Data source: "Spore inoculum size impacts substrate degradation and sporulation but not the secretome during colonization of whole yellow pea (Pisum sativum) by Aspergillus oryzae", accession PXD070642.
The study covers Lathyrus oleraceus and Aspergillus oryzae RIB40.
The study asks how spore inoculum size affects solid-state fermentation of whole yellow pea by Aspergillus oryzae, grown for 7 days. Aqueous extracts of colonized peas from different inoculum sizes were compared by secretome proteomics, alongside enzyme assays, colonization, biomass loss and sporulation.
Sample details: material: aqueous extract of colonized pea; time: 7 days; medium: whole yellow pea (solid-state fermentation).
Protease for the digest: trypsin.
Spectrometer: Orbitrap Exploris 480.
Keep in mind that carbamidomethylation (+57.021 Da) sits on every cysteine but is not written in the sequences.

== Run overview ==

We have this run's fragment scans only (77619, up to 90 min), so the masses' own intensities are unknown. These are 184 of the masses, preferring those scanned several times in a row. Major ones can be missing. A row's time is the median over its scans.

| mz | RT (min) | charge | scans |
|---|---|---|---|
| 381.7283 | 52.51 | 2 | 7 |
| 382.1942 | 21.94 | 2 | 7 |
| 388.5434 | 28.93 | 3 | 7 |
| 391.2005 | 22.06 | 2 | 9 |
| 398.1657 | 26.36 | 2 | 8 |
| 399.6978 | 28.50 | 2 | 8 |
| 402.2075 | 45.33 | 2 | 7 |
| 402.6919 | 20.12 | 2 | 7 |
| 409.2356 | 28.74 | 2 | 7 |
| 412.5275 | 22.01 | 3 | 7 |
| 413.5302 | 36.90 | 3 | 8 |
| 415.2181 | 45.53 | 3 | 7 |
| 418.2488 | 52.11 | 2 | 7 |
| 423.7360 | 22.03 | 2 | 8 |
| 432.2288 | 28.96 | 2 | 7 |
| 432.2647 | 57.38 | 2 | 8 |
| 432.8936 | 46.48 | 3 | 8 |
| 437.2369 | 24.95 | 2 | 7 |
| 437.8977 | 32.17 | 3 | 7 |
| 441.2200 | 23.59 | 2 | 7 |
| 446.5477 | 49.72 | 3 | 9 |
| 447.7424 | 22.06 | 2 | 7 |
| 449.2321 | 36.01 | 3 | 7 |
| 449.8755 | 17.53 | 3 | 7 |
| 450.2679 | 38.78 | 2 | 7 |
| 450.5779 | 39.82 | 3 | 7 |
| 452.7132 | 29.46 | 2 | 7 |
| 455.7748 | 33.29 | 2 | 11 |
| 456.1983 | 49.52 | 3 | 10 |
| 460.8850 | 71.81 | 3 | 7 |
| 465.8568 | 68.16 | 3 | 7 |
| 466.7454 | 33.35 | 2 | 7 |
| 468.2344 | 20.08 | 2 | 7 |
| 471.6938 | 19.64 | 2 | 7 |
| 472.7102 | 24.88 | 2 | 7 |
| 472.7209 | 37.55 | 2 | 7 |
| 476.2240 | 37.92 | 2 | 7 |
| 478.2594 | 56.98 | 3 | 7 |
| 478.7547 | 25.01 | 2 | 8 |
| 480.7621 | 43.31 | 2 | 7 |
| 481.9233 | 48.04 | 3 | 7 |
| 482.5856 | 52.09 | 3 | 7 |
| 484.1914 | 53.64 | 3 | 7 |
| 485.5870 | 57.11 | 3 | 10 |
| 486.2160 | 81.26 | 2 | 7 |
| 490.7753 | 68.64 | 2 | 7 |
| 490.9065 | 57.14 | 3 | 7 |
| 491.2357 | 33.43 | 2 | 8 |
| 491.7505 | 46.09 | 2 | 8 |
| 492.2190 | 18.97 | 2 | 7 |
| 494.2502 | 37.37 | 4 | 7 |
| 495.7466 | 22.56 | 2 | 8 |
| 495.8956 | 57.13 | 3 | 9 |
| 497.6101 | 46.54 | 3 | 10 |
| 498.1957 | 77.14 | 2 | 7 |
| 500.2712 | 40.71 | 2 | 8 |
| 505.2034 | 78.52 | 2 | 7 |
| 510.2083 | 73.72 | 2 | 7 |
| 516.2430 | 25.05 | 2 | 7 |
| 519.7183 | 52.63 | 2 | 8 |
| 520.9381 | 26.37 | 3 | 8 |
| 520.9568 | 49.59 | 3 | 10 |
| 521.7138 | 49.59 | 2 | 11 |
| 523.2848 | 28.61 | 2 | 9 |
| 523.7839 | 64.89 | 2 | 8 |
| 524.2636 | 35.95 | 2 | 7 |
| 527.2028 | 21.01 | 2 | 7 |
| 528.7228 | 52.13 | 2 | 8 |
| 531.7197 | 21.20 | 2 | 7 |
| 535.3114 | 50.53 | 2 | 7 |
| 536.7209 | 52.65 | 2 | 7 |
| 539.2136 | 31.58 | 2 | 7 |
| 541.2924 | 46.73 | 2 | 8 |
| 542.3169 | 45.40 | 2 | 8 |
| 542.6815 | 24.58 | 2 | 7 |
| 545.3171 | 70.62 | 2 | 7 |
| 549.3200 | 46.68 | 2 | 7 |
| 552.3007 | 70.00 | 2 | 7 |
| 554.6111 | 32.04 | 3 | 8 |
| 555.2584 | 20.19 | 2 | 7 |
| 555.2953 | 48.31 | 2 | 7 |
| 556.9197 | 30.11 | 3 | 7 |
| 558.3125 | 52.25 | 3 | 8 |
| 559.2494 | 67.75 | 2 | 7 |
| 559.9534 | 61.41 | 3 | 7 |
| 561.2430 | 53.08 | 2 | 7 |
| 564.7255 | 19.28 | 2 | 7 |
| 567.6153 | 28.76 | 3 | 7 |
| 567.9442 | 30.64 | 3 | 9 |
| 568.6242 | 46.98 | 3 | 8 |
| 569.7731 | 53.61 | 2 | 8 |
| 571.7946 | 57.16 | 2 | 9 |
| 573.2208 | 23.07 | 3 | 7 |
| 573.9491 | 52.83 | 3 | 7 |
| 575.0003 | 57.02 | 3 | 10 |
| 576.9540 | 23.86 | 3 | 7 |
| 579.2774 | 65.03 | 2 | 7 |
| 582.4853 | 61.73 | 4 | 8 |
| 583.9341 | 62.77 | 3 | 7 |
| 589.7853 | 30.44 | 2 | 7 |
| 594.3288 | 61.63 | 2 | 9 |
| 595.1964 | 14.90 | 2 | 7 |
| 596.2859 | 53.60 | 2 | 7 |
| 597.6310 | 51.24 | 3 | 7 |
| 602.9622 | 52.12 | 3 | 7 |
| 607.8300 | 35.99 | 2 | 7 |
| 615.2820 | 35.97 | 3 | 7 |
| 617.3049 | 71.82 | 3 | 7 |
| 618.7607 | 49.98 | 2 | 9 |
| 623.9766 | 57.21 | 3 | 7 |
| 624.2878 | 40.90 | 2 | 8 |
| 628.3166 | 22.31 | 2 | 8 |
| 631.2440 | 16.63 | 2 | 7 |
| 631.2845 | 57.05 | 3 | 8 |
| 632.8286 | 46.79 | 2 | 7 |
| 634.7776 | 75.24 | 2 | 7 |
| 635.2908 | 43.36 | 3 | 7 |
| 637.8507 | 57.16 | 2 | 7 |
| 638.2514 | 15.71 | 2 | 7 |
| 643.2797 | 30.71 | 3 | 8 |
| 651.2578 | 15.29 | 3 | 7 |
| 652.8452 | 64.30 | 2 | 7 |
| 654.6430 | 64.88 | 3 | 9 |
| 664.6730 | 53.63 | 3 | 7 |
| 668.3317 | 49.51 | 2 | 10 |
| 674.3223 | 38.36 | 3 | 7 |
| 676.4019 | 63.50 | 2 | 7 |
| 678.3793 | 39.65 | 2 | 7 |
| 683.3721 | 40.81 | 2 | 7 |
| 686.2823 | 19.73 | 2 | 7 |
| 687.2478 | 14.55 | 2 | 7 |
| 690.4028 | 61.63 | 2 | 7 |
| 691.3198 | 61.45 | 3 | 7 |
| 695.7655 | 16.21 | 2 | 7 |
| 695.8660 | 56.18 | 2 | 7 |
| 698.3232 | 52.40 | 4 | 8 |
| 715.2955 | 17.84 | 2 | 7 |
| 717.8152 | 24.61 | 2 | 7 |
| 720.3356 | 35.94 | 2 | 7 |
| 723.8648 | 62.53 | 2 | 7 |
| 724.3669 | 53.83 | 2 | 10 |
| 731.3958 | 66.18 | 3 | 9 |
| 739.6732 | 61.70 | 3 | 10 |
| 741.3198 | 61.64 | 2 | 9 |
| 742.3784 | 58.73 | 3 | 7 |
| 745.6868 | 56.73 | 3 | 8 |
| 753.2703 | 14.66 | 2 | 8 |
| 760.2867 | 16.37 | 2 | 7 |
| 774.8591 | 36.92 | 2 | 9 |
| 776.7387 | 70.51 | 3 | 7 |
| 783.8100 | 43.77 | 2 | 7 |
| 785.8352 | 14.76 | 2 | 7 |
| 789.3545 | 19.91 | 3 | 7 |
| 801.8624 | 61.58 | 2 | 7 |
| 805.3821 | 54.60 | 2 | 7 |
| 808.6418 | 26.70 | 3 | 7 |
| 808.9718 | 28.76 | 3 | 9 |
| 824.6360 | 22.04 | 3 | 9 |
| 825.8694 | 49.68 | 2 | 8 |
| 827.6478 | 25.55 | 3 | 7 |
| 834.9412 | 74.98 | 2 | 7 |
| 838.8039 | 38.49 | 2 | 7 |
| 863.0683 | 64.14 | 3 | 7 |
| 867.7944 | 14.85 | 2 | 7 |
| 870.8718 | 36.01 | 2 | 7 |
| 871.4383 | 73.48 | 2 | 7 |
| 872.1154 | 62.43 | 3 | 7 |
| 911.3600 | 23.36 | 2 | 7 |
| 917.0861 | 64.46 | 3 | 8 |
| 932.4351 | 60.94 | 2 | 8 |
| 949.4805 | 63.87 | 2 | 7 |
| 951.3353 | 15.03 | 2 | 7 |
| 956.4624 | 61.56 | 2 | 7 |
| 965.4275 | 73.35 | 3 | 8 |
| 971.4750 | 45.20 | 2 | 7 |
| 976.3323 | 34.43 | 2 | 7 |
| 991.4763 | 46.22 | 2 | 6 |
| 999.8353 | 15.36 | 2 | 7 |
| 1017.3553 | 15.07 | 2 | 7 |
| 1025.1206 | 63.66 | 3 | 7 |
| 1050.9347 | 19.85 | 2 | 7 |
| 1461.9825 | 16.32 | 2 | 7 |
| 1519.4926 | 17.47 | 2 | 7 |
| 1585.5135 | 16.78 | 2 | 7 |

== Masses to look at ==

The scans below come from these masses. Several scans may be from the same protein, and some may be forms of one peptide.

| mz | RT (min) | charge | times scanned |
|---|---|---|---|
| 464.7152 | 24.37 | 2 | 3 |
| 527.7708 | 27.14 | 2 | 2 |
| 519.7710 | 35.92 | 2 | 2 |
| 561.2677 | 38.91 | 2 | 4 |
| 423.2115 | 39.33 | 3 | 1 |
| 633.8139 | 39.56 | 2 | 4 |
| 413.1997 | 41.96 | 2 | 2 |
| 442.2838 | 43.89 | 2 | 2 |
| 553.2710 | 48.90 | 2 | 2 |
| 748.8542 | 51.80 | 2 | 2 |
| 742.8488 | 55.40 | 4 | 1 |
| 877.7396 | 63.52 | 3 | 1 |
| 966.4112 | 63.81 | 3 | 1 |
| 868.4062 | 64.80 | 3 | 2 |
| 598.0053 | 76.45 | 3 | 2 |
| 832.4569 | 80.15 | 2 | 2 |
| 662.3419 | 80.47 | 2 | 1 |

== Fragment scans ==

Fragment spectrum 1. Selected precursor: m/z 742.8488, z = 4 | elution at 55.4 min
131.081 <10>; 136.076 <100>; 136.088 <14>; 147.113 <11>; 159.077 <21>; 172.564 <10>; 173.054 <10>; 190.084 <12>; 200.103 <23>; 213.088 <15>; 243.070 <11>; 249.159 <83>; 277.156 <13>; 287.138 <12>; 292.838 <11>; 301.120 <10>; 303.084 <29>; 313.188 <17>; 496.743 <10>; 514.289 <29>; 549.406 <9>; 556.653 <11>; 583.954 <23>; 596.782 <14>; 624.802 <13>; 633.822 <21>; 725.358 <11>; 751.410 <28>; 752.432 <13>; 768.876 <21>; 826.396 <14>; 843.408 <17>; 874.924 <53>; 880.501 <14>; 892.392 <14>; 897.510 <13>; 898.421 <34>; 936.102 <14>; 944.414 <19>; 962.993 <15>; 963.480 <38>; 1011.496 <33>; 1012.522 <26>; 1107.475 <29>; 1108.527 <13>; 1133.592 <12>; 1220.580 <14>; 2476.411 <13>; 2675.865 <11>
Ranked matches: {"YIDEYHTQGLPDSSGTAGISHAVM(+15.99)GFAK": "90%"}
Protein: chitinase (AO090020000207, Q2U4T9)
Peak assignments: 136.08 imm Y; 147.11 y1; 249.16 a2; 277.16 b2; 287.14 internal TQG; 725.36 y15++; 768.88 y16++; 826.40 y17++; 874.92 y18++; 963.48 y9; 1107.48 b9; 1133.59 y11; 1220.58 b10

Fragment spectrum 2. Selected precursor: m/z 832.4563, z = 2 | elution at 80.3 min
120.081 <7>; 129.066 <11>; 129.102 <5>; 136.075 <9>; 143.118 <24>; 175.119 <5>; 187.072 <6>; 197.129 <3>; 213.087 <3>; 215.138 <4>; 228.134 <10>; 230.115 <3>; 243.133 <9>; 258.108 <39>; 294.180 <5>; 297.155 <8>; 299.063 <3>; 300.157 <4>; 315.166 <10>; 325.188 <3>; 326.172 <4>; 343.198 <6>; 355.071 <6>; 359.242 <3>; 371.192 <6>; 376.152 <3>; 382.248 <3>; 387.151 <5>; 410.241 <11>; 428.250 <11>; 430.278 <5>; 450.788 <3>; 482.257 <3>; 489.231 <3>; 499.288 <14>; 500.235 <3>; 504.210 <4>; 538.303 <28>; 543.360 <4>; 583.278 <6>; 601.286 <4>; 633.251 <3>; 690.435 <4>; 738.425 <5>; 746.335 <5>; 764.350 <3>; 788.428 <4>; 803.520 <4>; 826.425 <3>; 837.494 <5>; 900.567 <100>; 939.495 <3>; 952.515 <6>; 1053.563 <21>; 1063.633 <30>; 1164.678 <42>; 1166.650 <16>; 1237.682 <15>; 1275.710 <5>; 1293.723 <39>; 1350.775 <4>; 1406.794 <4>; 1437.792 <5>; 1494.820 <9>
Ranked matches: {"AGEIETYPLFLAALR": "99%"}
Protein: chitinase (AO090020000207, Q2U4T9)
Peak assignments: 120.08 imm F; 129.07 b2; 136.08 imm Y; 175.12 y1; 187.07 internal GE; 215.14 internal EI-CO; 230.12 a3; 243.13 internal EI; 258.11 b3; 300.16 internal GEI; 343.20 a4; 359.24 y3; 371.19 b4; 430.28 y4; 450.79 y8++; 500.24 b5; 543.36 y5; 583.28 b6-H2O; 601.29 b6; 690.44 y6; 746.34 b7-H2O; 764.35 b7; 788.43 y14-NH3++; 803.52 y7; 900.57 y8; 1063.63 y9; 1164.68 y10; 1275.71 y11-H2O; 1293.72 y11; 1406.79 y12

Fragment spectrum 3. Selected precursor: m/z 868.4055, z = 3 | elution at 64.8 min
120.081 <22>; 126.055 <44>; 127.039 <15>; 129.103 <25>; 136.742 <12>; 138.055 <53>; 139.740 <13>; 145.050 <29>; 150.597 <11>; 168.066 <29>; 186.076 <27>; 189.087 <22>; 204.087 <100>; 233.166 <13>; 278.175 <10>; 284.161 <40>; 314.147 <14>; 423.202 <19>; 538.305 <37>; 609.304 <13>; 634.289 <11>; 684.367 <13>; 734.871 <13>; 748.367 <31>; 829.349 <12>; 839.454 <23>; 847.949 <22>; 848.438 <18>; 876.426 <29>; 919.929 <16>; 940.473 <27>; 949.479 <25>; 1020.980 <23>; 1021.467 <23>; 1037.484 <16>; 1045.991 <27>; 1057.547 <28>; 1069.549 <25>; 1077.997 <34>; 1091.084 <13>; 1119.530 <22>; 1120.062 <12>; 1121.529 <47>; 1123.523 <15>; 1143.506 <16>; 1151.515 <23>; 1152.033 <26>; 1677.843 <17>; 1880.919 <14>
Ranked matches: {"STLFNSDSPQSW(+3.99)KPFEPIDTM(+15.99)R": "35%"}
Protein: chitinase (AO090020000207, Q2U4T9), if the peptide is right
Peak assignments: 120.08 imm F; 189.09 b2; 284.16 b3-H2O; 423.20 y3; 634.29 y5-NH3; 684.37 y6-CH4SO; 748.37 y6; 876.43 y14++; 919.93 y15++; 1020.98 y17++; 1045.99 y18-CH4SO++; 1078.00 y18++; 1119.53 y19-CH4SO++; 1121.53 y9; 1151.52 y19++

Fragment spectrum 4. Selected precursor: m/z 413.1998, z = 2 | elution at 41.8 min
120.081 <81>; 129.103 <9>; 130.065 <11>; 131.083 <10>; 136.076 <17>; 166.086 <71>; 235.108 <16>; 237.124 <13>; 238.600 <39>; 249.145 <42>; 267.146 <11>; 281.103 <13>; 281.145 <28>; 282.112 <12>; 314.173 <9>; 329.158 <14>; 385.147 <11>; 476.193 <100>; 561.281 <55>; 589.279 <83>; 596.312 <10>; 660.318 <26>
Ranked matches: {"RGDM(+15.99)IAF": "95%"}
Protein: chitinase (AO090020000207, Q2U4T9)
Peak assignments: 120.08 imm F; 166.09 y1; 237.12 y2; 238.60 b4++; 329.16 b3; 476.19 b4; 561.28 a5; 589.28 b5; 596.31 b6-CH4SO; 660.32 b6

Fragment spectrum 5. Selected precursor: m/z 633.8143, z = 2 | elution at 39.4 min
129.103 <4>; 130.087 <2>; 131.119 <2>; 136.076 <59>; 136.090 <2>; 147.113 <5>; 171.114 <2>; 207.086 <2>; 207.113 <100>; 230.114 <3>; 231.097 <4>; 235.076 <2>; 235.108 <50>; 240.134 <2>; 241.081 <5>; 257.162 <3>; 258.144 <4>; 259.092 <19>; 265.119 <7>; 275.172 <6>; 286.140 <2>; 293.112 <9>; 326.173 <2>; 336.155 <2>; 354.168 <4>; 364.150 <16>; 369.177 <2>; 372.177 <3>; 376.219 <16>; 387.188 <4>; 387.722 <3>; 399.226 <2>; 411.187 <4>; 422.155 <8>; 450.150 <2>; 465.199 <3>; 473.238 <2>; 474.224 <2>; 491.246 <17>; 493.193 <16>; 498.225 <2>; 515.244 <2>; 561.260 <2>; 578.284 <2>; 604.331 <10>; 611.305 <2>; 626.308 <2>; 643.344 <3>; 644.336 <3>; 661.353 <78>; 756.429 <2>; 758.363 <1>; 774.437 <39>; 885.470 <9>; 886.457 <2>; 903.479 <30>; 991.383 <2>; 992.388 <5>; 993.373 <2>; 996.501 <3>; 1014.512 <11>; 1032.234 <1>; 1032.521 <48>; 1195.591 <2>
Ranked matches: {"AYEEIGLDTQK": "99%"}
Protein: chitinase (AO090020000207, Q2U4T9)
Peak assignments: 129.10 y1-H2O; 130.09 y1-NH3; 136.08 imm Y; 147.11 y1; 171.11 internal IG; 207.11 a2; 230.11 internal TQ; 231.10 internal EE-CO; 235.11 b2; 241.08 internal EE-H2O; 257.16 y2-H2O; 258.14 y2-NH3; 259.09 internal EE; 265.12 internal YE-CO; 275.17 y2; 286.14 internal GLD; 293.11 internal YE; 336.16 a3; 354.17 internal EEI-H2O; 364.15 b3; 372.18 internal EEI; 376.22 y3; 387.19 internal GLDT; 387.72 y7++; 399.23 internal IGLD; 422.16 internal YEE; 465.20 a4; 473.24 y4-H2O; 474.22 y4-NH3; 491.25 y4; 493.19 b4; 604.33 y5; 643.34 y6-H2O; 661.35 y6; 756.43 y7-H2O; 774.44 y7; 885.47 y8-H2O; 886.46 y8-NH3; 903.48 y8; 1014.51 y9-H2O; 1032.52 y9; 1195.59 y10

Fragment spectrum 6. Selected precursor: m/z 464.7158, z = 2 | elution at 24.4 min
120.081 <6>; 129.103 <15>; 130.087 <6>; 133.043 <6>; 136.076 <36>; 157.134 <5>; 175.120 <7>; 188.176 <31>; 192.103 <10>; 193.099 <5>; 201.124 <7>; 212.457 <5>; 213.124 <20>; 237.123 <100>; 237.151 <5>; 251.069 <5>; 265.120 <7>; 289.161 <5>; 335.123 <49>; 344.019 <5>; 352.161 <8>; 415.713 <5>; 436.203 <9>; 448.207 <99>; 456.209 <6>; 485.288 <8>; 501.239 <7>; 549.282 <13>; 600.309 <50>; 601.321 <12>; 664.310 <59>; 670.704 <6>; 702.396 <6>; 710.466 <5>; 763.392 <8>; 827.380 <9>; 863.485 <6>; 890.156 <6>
Ranked matches: {"TYDLM(+15.99)NR": "99%"}
Protein: chitinase (AO090020000207, Q2U4T9)
Peak assignments: 136.08 imm Y; 175.12 y1; 237.12 a2; 265.12 b2; 289.16 y2; 436.20 y3; 456.21 precursor-NH3++; 485.29 y4-CH4SO; 549.28 y4; 600.31 y5-CH4SO; 664.31 y5; 827.38 y6

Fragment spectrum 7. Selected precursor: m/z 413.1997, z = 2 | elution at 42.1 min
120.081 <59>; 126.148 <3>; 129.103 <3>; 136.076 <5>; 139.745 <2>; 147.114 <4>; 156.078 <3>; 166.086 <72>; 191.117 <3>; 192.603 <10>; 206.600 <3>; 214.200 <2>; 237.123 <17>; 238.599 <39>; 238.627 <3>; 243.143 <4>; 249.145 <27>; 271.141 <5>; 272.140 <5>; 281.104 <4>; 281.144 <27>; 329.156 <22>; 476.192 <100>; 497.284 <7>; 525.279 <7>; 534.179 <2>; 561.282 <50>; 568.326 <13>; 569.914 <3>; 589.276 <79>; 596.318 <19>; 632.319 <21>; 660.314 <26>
The same precursor as scan 4 and at about the same time. The peaks in common include that scan's b3, b4, b4++, b5, b6, y1 and y2.
Ranked matches: {"RGDM(+15.99)IAF": "95%"}
Protein: chitinase (AO090020000207, Q2U4T9)
Peak assignments: 120.08 imm F; 166.09 y1; 237.12 y2; 238.60 b4++; 329.16 b3; 476.19 b4; 525.28 b5-CH4SO; 561.28 a5; 589.28 b5; 596.32 b6-CH4SO; 632.32 a6; 660.31 b6

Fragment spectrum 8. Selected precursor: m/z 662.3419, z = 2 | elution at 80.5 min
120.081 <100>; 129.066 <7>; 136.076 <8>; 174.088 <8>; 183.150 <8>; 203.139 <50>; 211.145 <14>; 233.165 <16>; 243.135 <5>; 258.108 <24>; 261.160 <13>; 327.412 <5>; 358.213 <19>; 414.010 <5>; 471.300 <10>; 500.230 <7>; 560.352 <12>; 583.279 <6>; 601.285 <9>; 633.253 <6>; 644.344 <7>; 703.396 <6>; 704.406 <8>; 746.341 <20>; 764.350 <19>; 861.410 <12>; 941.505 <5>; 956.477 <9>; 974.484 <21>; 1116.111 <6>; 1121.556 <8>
Compared with scan 2, this peptide measures about 340.23 Da lighter. Shared peaks include that scan's b2, b3, b5, b6 and b7. Shifted by that mass: scan 2's y8 to 560.35 (y5 here).
Ranked matches: {"AGEIETYPLFLA": "99%"}
Protein: chitinase (AO090020000207, Q2U4T9)
Peak assignments: 120.08 imm F; 129.07 b2; 136.08 imm Y; 183.15 internal PL-CO; 203.14 y2; 211.15 internal PL; 233.17 internal LF-CO; 243.14 internal EI; 258.11 b3; 261.16 internal LF; 358.21 internal PLF; 471.30 internal PLFL; 500.23 b5; 560.35 y5; 583.28 b6-H2O; 601.29 b6; 746.34 b7-H2O; 764.35 b7; 861.41 b8; 956.48 b9-H2O; 974.48 b9; 1121.56 b10

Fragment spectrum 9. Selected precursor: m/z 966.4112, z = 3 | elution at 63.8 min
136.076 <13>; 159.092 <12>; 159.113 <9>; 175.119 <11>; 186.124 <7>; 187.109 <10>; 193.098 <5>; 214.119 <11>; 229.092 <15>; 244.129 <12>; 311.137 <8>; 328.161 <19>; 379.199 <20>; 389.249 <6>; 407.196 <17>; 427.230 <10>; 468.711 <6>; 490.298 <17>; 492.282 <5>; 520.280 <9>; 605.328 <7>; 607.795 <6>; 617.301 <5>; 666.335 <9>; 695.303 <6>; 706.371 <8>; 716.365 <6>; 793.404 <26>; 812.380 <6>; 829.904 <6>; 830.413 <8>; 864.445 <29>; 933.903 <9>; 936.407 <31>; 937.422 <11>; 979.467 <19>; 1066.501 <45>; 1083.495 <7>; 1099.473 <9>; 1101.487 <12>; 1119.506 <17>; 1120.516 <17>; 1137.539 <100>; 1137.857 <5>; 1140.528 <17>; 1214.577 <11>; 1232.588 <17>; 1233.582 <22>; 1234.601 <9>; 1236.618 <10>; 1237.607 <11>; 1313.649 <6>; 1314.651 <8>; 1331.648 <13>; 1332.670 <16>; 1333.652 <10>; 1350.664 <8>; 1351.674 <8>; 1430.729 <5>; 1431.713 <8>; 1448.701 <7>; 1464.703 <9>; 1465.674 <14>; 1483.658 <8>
Ranked matches: {"AM(+15.99)VDEHGLDGVDIDWEYPGGNGEDYK": "50%"}
Protein: chitinase (AO090020000207, Q2U4T9), if the peptide is right
Peak assignments: 136.08 imm Y; 159.09 imm W; 407.20 y3-H2O; 468.71 y9++; 936.41 y9; 1099.47 y10; 1483.66 b14

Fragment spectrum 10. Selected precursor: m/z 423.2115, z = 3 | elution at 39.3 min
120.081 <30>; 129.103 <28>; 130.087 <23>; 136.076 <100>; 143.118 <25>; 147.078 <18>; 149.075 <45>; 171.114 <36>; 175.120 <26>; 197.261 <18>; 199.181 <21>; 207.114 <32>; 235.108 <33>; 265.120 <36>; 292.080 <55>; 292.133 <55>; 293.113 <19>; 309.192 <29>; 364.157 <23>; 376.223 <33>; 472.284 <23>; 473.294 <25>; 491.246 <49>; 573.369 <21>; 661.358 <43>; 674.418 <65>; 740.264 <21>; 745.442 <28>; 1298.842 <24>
Ranked matches: {"AYEEIGLDTQK as its M+1 isotope": "99%"}
Protein: chitinase (AO090020000207, Q2U4T9)
Peak assignments: 129.10 y1-H2O; 130.09 y1-NH3; 136.08 imm Y; 207.11 a2; 235.11 b2; 364.16 b3; 376.22 y3; 491.25 y4; 661.36 y6

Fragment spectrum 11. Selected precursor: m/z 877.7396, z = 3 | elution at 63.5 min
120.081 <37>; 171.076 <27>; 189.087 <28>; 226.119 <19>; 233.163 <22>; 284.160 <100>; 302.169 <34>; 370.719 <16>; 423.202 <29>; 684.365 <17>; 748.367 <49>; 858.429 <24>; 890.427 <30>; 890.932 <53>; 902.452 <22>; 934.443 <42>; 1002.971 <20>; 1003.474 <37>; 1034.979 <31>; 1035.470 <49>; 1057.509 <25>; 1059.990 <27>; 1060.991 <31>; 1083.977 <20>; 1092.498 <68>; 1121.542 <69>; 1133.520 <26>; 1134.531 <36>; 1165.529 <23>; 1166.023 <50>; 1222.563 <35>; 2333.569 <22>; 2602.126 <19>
Ranked matches: {"STLFNSDSPQSW(+31.99)KPFEPIDTM(+15.99)R": "35%"}
Protein: chitinase (AO090020000207, Q2U4T9), if the peptide is right
Peak assignments: 120.08 imm F; 171.08 b2-H2O; 189.09 b2; 226.12 internal PQ; 284.16 b3-H2O; 302.17 b3; 423.20 y3; 684.37 y6-CH4SO; 748.37 y6; 858.43 y14-CH4SO++; 890.43 y14++; 890.93 y14++ isotope; 1002.97 y17-CH4SO++; 1003.47 y17-CH4SO++ isotope; 1034.98 y17++; 1121.54 y9; 1165.53 y19++; 1166.02 y19++ isotope

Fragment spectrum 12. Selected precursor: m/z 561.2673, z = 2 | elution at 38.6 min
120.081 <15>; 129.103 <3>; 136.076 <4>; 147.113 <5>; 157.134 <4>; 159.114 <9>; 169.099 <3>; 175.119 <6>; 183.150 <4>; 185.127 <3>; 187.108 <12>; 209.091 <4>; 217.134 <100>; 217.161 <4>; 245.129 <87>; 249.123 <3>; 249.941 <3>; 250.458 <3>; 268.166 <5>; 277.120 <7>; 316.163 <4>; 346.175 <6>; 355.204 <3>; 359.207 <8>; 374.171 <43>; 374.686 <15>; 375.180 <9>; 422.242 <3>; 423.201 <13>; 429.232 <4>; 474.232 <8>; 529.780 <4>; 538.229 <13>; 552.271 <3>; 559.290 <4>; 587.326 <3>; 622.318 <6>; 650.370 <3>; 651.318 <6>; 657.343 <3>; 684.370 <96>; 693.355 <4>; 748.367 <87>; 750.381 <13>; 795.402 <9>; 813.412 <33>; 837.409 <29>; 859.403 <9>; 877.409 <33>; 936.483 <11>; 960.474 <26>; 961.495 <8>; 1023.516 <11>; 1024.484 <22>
Ranked matches: {"PFEPIDTM(+15.99)R": "99%"}
Protein: chitinase (AO090020000207, Q2U4T9)
Peak assignments: 120.08 imm F; 175.12 y1; 217.13 a2; 245.13 b2; 249.12 internal FE-CO; 277.12 internal FE; 346.18 a3; 359.21 y3-CH4SO; 374.17 b3; 374.69 y6++; 423.20 y3; 474.23 y4-CH4SO; 538.23 y4; 651.32 y5; 684.37 y6-CH4SO; 748.37 y6; 813.41 y7-CH4SO; 859.40 y7-H2O; 877.41 y7; 960.47 y8-CH4SO; 1024.48 y8

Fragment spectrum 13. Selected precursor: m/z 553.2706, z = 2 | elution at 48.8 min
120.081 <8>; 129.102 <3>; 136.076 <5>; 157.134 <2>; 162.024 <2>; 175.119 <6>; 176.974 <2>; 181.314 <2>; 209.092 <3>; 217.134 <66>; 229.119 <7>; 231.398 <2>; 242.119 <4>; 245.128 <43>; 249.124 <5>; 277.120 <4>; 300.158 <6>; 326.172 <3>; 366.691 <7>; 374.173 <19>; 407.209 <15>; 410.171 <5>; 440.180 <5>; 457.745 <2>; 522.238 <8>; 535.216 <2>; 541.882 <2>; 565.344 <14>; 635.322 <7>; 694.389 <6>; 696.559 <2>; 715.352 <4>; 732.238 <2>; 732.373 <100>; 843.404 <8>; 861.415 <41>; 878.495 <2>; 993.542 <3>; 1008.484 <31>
Relative to scan 12, this peptide measures about 15.99 Da lighter. Shared peaks include that scan's b2, b3 and y1. Moved by the same mass, divided by the ion's charge: scan 12's y3 to 407.21, y4 to 522.24, y5 to 635.32, y6 to 732.37, y6++ to 366.69.
Ranked matches: {"PFEPIDTMR": "99%"}
Protein: chitinase (AO090020000207, Q2U4T9)
Peak assignments: 120.08 imm F; 175.12 y1; 217.13 a2; 229.12 internal ID; 245.13 b2; 249.12 internal FE-CO; 277.12 internal FE; 326.17 internal PID; 366.69 y6++; 374.17 b3; 407.21 y3; 522.24 y4; 635.32 y5; 715.35 y6-NH3; 732.37 y6; 843.40 y7-H2O; 861.42 y7; 1008.48 y8

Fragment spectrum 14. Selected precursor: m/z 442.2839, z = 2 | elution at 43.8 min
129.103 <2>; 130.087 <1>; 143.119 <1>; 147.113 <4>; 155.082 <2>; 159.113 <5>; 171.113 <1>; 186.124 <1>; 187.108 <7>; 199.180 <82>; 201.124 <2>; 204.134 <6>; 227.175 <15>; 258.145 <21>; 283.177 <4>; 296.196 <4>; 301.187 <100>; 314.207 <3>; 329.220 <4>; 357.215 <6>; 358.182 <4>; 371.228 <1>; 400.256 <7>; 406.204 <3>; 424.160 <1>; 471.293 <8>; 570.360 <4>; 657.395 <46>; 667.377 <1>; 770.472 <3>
Ranked matches: {"LISVAVPGK": "99%"}
Protein: chitinase (AO090020000207, Q2U4T9)
Peak assignments: 129.10 y1-H2O; 130.09 y1-NH3; 143.12 internal VA-CO; 147.11 y1; 155.08 internal PG; 171.11 internal VA; 186.12 y2-H2O; 187.11 y2-NH3; 199.18 a2; 201.12 internal IS; 204.13 y2; 227.18 b2; 258.15 internal SVA; 283.18 y3-H2O; 296.20 b3-H2O; 301.19 y3; 314.21 b3; 357.22 internal SVAV; 371.23 internal ISVA; 400.26 y4; 471.29 y5; 570.36 y6; 657.40 y7; 770.47 y8

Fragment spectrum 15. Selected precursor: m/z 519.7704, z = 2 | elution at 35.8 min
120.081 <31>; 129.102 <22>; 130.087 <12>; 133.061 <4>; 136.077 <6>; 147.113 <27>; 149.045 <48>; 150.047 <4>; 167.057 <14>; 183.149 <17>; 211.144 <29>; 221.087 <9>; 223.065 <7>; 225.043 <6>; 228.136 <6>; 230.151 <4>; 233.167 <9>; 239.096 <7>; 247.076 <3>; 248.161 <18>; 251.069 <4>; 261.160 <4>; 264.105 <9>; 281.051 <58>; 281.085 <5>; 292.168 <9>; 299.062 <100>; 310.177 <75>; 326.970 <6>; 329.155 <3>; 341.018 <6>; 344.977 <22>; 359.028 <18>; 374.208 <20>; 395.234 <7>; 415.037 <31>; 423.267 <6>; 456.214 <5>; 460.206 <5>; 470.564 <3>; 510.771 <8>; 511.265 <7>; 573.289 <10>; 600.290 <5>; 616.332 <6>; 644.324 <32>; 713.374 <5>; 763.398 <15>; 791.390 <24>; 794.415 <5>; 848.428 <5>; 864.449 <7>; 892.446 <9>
Ranked matches: {"RGDMIAFTK": "99%"}
Protein: chitinase (AO090020000207, Q2U4T9)
Peak assignments: 120.08 imm F; 129.10 y1-H2O; 130.09 y1-NH3; 147.11 y1; 230.15 y2-H2O; 248.16 y2; 329.16 b3; 395.23 y3; 460.21 b4; 510.77 precursor-H2O++; 511.27 precursor-NH3++; 573.29 b5; 616.33 a6; 644.32 b6; 763.40 a7; 791.39 b7; 864.45 y8-H2O; 892.45 b8

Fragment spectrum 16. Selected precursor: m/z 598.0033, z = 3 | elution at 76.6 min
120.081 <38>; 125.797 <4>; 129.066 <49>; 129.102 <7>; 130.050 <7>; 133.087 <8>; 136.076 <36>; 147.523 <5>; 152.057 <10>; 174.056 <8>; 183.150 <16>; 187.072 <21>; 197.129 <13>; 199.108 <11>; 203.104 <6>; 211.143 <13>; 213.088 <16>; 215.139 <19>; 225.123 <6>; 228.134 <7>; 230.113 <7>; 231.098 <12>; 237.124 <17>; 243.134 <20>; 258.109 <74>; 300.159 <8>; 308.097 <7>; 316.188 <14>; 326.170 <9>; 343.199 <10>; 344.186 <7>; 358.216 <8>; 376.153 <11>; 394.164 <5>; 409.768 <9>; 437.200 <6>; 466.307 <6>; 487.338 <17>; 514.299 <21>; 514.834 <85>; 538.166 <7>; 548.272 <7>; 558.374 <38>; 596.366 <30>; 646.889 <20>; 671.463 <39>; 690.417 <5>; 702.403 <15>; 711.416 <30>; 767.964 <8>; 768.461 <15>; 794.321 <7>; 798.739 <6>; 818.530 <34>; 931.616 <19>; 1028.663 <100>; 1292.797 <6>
Against scan 2, the neutral mass is about 128.09 Da heavier. Shared peaks include scan 2's b2 and b3. Moved by the same mass: scan 2's y3 to 487.34 (y4 here), y4 to 558.37 (y5 here), y5 to 671.46 (y6 here), y6 to 818.53 (y7 here), y7 to 931.62 (y8 here).
Ranked matches: {"AGEIETYPLFLAALRK": "99%"}
Protein: chitinase (AO090020000207, Q2U4T9)
Peak assignments: 120.08 imm F; 129.07 b2; 129.10 y1-H2O; 136.08 imm Y; 183.15 internal PL-CO; 187.07 internal GE; 203.10 internal ET-CO; 211.14 internal PL; 213.09 internal ET-H2O; 215.14 internal EI-CO; 225.12 internal EI-H2O; 230.11 a3; 231.10 internal ET; 243.13 internal EI; 258.11 b3; 300.16 internal GEI; 326.17 internal IET-H2O; 344.19 internal IET; 358.22 internal PLF; 376.15 internal ETY-H2O; 394.16 internal ETY; 409.77 y7++; 466.31 y8++; 487.34 y4; 514.83 y9++; 558.37 y5; 596.37 y10++; 646.89 y11++; 671.46 y6; 702.40 y12-H2O++; 711.42 y12++; 767.96 y13++; 818.53 y7; 931.62 y8; 1028.66 y9; 1292.80 y11

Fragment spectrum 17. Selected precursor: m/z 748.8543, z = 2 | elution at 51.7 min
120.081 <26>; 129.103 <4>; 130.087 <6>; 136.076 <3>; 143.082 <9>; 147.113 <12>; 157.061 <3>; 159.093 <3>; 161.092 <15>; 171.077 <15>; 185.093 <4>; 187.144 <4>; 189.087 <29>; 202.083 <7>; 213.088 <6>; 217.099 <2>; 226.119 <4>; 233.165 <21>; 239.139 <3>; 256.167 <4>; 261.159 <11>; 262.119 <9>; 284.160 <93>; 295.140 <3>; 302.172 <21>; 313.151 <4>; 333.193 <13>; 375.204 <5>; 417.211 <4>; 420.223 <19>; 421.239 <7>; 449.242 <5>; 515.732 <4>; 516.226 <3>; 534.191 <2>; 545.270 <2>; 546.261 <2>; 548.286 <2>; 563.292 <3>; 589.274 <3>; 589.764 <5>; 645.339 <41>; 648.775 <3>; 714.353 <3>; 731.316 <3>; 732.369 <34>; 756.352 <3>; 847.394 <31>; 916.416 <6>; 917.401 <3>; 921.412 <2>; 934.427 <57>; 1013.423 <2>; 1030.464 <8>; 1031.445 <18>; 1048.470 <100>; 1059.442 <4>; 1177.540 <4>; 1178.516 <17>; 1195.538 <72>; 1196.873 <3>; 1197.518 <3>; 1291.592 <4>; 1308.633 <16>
Ranked matches: {"STLFNSDSPQSWK": "99%"}
Protein: chitinase (AO090020000207, Q2U4T9)
Peak assignments: 120.08 imm F; 129.10 y1-H2O; 130.09 y1-NH3; 147.11 y1; 159.09 imm W; 161.09 a2; 171.08 b2-H2O; 185.09 internal SP; 189.09 b2; 202.08 internal NS; 226.12 internal PQ; 233.17 internal LF-CO; 261.16 internal LF; 262.12 internal FN; 284.16 b3-H2O; 295.14 internal SPQ-H2O; 302.17 b3; 313.15 internal SPQ; 333.19 y2; 375.20 internal LFN; 420.22 y3; 449.24 b4; 515.73 y9-H2O++; 516.23 y9-NH3++; 545.27 b5-H2O; 546.26 b5-NH3; 548.29 y4; 563.29 b5; 589.27 y10-H2O++; 589.76 y10-NH3++; 645.34 y5; 714.35 y6-H2O; 732.37 y6; 847.39 y7; 916.42 y8-H2O; 917.40 y8-NH3; 934.43 y8; 1030.46 y9-H2O; 1031.45 y9-NH3; 1048.47 y9; 1177.54 y10-H2O; 1178.52 y10-NH3; 1195.54 y10; 1291.59 y11-NH3; 1308.63 y11

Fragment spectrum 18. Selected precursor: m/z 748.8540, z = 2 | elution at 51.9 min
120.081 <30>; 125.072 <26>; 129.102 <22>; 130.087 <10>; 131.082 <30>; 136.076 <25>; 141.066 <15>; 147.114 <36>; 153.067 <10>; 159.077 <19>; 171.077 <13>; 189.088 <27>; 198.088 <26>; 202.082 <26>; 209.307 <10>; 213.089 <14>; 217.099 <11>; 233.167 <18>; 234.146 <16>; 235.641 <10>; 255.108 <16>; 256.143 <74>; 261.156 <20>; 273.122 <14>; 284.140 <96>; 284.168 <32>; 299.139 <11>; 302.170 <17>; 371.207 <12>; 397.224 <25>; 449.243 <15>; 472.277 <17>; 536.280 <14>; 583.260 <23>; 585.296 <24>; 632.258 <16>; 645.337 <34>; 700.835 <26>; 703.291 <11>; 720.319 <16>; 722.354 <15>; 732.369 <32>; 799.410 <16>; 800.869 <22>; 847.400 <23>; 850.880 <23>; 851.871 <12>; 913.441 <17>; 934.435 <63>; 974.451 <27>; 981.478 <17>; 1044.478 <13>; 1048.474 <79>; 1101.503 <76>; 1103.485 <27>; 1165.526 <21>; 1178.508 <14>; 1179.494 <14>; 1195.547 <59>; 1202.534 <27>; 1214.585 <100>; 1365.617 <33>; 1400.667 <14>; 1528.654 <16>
The same precursor as scan 17 and at about the same time. The peaks in common include that scan's b4, y1, y5, y6, y7, y8, y9 and y10.
Ranked matches: {"STLFNSDSPQSWK": "99%"}
Protein: chitinase (AO090020000207, Q2U4T9)
Peak assignments: 120.08 imm F; 129.10 y1-H2O; 130.09 y1-NH3; 147.11 y1; 171.08 b2-H2O; 189.09 b2; 302.17 b3; 449.24 b4; 645.34 y5; 732.37 y6; 847.40 y7; 934.44 y8; 1048.47 y9; 1178.51 y10-NH3; 1195.55 y10

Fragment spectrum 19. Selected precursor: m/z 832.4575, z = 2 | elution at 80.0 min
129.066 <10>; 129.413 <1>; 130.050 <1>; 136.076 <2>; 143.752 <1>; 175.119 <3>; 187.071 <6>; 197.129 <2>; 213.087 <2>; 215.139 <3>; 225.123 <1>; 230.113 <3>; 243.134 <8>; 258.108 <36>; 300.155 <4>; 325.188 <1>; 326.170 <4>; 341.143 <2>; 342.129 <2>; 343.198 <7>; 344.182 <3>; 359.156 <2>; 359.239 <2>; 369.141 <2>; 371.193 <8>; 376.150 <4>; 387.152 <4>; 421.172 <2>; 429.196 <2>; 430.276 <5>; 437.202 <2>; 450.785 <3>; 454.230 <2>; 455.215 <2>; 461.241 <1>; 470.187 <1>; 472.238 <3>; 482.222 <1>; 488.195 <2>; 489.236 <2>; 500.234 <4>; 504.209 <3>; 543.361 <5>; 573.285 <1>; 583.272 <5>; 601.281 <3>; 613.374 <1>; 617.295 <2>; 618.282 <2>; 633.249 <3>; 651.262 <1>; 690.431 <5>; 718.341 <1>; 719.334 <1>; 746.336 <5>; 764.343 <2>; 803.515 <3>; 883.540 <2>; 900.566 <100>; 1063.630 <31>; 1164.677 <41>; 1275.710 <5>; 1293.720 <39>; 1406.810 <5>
The same precursor as scan 2 and at about the same time. The peaks in common include that scan's y6, y7, y8, y8++, y9, y10, y11 and y12.
Ranked matches: {"AGEIETYPLFLAALR": "99%"}
Protein: chitinase (AO090020000207, Q2U4T9)
Peak assignments: 129.07 b2; 136.08 imm Y; 175.12 y1; 187.07 internal GE; 215.14 internal EI-CO; 225.12 internal EI-H2O; 230.11 a3; 243.13 internal EI; 258.11 b3; 300.16 internal GEI; 326.17 internal IET-H2O; 343.20 a4; 344.18 internal IET; 359.24 y3; 371.19 b4; 429.20 internal GEIE; 430.28 y4; 450.79 y8++; 472.24 a5; 482.22 b5-H2O; 500.23 b5; 543.36 y5; 573.29 a6; 583.27 b6-H2O; 601.28 b6; 613.37 internal PLFLAA; 690.43 y6; 746.34 b7-H2O; 764.34 b7; 803.52 y7; 883.54 y8-NH3; 900.57 y8; 1063.63 y9; 1164.68 y10; 1275.71 y11-H2O; 1293.72 y11; 1406.81 y12

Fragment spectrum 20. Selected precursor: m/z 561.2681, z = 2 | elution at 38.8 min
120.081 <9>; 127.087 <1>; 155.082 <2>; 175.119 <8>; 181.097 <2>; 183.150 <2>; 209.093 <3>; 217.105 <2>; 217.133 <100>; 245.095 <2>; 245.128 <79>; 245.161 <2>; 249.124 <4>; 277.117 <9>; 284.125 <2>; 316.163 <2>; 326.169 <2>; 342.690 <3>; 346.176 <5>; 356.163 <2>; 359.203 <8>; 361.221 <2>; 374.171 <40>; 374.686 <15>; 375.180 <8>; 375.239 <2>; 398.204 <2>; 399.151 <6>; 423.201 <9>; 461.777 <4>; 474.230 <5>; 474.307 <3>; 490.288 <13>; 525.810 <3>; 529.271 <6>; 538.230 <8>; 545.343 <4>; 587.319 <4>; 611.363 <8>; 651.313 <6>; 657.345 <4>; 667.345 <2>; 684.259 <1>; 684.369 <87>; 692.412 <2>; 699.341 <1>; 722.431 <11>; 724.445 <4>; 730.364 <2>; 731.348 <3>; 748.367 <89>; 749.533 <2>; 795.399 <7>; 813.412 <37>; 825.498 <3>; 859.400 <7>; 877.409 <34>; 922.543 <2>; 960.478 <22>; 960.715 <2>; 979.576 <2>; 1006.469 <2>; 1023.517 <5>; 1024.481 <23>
The same precursor as scan 12 and at about the same time. Recurring here: that scan's y1, y3, y4, y5, y6, y6++, y7 and y8.
Ranked matches: {"PFEPIDTM(+15.99)R": "99%"}
Protein: chitinase (AO090020000207, Q2U4T9)
Peak assignments: 120.08 imm F; 175.12 y1; 217.13 a2; 245.13 b2; 249.12 internal FE-CO; 277.12 internal FE; 326.17 internal PID; 342.69 y6-CH4SO++; 346.18 a3; 356.16 b3-H2O; 359.20 y3-CH4SO; 374.17 b3; 374.69 y6++; 423.20 y3; 474.23 y4-CH4SO; 529.27 precursor-CH4SO++; 538.23 y4; 587.32 y5-CH4SO; 651.31 y5; 684.37 y6-CH4SO; 699.34 b6; 748.37 y6; 813.41 y7-CH4SO; 859.40 y7-H2O; 877.41 y7; 960.48 y8-CH4SO; 1006.47 y8-H2O; 1024.48 y8

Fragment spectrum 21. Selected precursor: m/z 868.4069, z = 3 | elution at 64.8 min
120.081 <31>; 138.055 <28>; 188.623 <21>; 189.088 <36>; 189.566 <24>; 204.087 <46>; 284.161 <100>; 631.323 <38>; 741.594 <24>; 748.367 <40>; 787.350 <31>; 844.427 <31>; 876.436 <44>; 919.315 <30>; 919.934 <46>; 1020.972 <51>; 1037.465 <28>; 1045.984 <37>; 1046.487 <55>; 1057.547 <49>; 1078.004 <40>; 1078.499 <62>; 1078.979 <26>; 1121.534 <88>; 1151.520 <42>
Ranked matches: {"STLFNSDSPQSW(+3.99)KPFEPIDTM(+15.99)R": "35%"}
Protein: chitinase (AO090020000207, Q2U4T9), if the peptide is right
Peak assignments: 120.08 imm F; 189.09 b2; 284.16 b3-H2O; 631.32 internal PQSW(+3.99)K; 748.37 y6; 844.43 y14-CH4SO++; 876.44 y14++; 919.93 y15++; 1020.97 y17++; 1078.00 y18++; 1078.50 y18++ isotope; 1121.53 y9; 1151.52 y19++

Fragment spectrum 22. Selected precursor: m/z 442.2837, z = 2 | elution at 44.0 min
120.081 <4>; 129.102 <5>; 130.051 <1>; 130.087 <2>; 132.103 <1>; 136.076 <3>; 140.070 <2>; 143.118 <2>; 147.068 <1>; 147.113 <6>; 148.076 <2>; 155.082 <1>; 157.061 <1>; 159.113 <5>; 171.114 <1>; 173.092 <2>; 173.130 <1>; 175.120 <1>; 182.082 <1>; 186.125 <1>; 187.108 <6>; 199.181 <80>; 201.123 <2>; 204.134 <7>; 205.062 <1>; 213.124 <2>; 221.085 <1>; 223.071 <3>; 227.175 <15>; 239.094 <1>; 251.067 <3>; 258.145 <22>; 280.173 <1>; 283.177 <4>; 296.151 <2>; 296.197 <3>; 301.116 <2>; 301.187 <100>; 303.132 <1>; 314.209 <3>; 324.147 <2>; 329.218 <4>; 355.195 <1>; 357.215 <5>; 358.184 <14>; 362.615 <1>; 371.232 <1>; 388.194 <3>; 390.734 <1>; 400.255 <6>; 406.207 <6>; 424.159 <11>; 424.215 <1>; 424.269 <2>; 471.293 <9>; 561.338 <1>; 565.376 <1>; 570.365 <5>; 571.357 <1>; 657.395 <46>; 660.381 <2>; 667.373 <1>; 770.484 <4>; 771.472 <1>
Same precursor as scan 14 and at about the same time. Recurring here: scan 14's y1, y2, y3, y4, y5, y6, y7 and y8.
Ranked matches: {"LISVAVPGK": "99%"}
Protein: chitinase (AO090020000207, Q2U4T9)
Peak assignments: 129.10 y1-H2O; 130.09 y1-NH3; 143.12 internal VA-CO; 147.11 y1; 155.08 internal PG; 171.11 internal VA; 173.13 internal IS-CO; 186.13 y2-H2O; 187.11 y2-NH3; 199.18 a2; 201.12 internal IS; 204.13 y2; 227.18 b2; 258.15 internal SVA; 283.18 y3-H2O; 296.20 b3-H2O; 301.19 y3; 314.21 b3; 357.22 internal SVAV; 371.23 internal ISVA; 400.26 y4; 471.29 y5; 565.38 b6-H2O; 570.37 y6; 657.40 y7; 770.48 y8

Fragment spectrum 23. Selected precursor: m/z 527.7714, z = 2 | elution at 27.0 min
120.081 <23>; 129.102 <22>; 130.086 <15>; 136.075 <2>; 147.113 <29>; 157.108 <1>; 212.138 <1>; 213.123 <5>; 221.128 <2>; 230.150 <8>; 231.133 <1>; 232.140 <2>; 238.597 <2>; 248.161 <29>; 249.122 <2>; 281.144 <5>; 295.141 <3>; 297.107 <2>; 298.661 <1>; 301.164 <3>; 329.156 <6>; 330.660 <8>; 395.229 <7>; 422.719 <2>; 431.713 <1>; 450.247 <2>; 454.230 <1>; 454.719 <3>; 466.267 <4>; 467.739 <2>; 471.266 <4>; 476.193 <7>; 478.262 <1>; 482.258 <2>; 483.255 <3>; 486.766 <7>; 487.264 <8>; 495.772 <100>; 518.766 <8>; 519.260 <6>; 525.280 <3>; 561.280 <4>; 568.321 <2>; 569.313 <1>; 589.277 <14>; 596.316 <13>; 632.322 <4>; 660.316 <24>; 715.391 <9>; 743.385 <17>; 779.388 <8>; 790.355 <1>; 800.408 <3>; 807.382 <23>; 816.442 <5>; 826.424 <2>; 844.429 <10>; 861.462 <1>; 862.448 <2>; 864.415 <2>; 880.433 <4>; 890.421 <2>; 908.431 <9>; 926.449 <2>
Against scan 15, the neutral mass is about 16.00 Da heavier. The peaks in common include that scan's b3, y1, y2 and y3. Shifted by that mass: scan 15's b5 to 589.28, b6 to 660.32, b7 to 807.38, b8 to 908.43.
Ranked matches: {"RGDM(+15.99)IAFTK": "99%"}
Protein: chitinase (AO090020000207, Q2U4T9)
Peak assignments: 120.08 imm F; 129.10 y1-H2O; 130.09 y1-NH3; 147.11 y1; 221.13 internal FT-CO; 230.15 y2-H2O; 231.13 y2-NH3; 238.60 b4++; 248.16 y2; 249.12 internal FT; 295.14 b5++; 301.16 a3; 329.16 b3; 330.66 b6++; 395.23 y3; 454.72 b8++; 466.27 y4; 476.19 b4; 495.77 precursor-CH4SO++; 518.77 precursor-H2O++; 519.26 precursor-NH3++; 525.28 b5-CH4SO; 561.28 a5; 589.28 b5; 596.32 b6-CH4SO; 632.32 a6; 660.32 b6; 743.39 b7-CH4SO; 779.39 a7; 790.36 b7-NH3; 807.38 b7; 844.43 b8-CH4SO; 880.43 y8-H2O; 890.42 b8-H2O; 908.43 b8

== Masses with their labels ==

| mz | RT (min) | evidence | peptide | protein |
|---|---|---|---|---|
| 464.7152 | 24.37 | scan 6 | TYDLM(+15.99)NR | chitinase (Q2U4T9) |
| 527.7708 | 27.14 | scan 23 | RGDM(+15.99)IAFTK | chitinase (Q2U4T9) |
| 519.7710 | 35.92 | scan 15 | RGDMIAFTK | chitinase (Q2U4T9) |
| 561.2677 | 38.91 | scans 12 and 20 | PFEPIDTM(+15.99)R | chitinase (Q2U4T9) |
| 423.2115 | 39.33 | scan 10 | AYEEIGLDTQK as its M+1 isotope | chitinase (Q2U4T9) |
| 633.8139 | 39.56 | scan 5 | AYEEIGLDTQK | chitinase (Q2U4T9) |
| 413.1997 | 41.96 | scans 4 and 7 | RGDM(+15.99)IAF | chitinase (Q2U4T9) |
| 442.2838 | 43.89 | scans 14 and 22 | LISVAVPGK | chitinase (Q2U4T9) |
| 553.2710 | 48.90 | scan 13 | PFEPIDTMR | chitinase (Q2U4T9) |
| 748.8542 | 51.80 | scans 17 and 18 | STLFNSDSPQSWK | chitinase (Q2U4T9) |
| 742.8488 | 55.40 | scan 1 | YIDEYHTQGLPDSSGTAGISHAVM(+15.99)GFAK | chitinase (Q2U4T9) |
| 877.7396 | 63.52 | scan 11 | STLFNSDSPQSW(+31.99)KPFEPIDTM(+15.99)R (only a guess) | chitinase (Q2U4T9), if the peptide is right |
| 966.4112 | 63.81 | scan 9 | AM(+15.99)VDEHGLDGVDIDWEYPGGNGEDYK (uncertain) | chitinase (Q2U4T9), if the peptide is right |
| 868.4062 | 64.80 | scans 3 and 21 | STLFNSDSPQSW(+3.99)KPFEPIDTM(+15.99)R (only a guess) | chitinase (Q2U4T9), if the peptide is right |
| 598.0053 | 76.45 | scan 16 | AGEIETYPLFLAALRK | chitinase (Q2U4T9) |
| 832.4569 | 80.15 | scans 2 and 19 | AGEIETYPLFLAALR | chitinase (Q2U4T9) |
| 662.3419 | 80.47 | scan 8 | AGEIETYPLFLA | chitinase (Q2U4T9) |

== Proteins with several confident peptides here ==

- Scans 1, 2, 4, 5, 6, 7, 8, 10, 12, 13, 14, 15, 16, 17, 18, 19, 20, 22 and 23: 11 peptides of chitinase (AO090020000207, Q2U4T9). These scans cover residues 25-74, 148-163, 170-187, 204-210 and 230-240 of its 431 residues. Scans 3, 9, 11 and 21 may belong here too.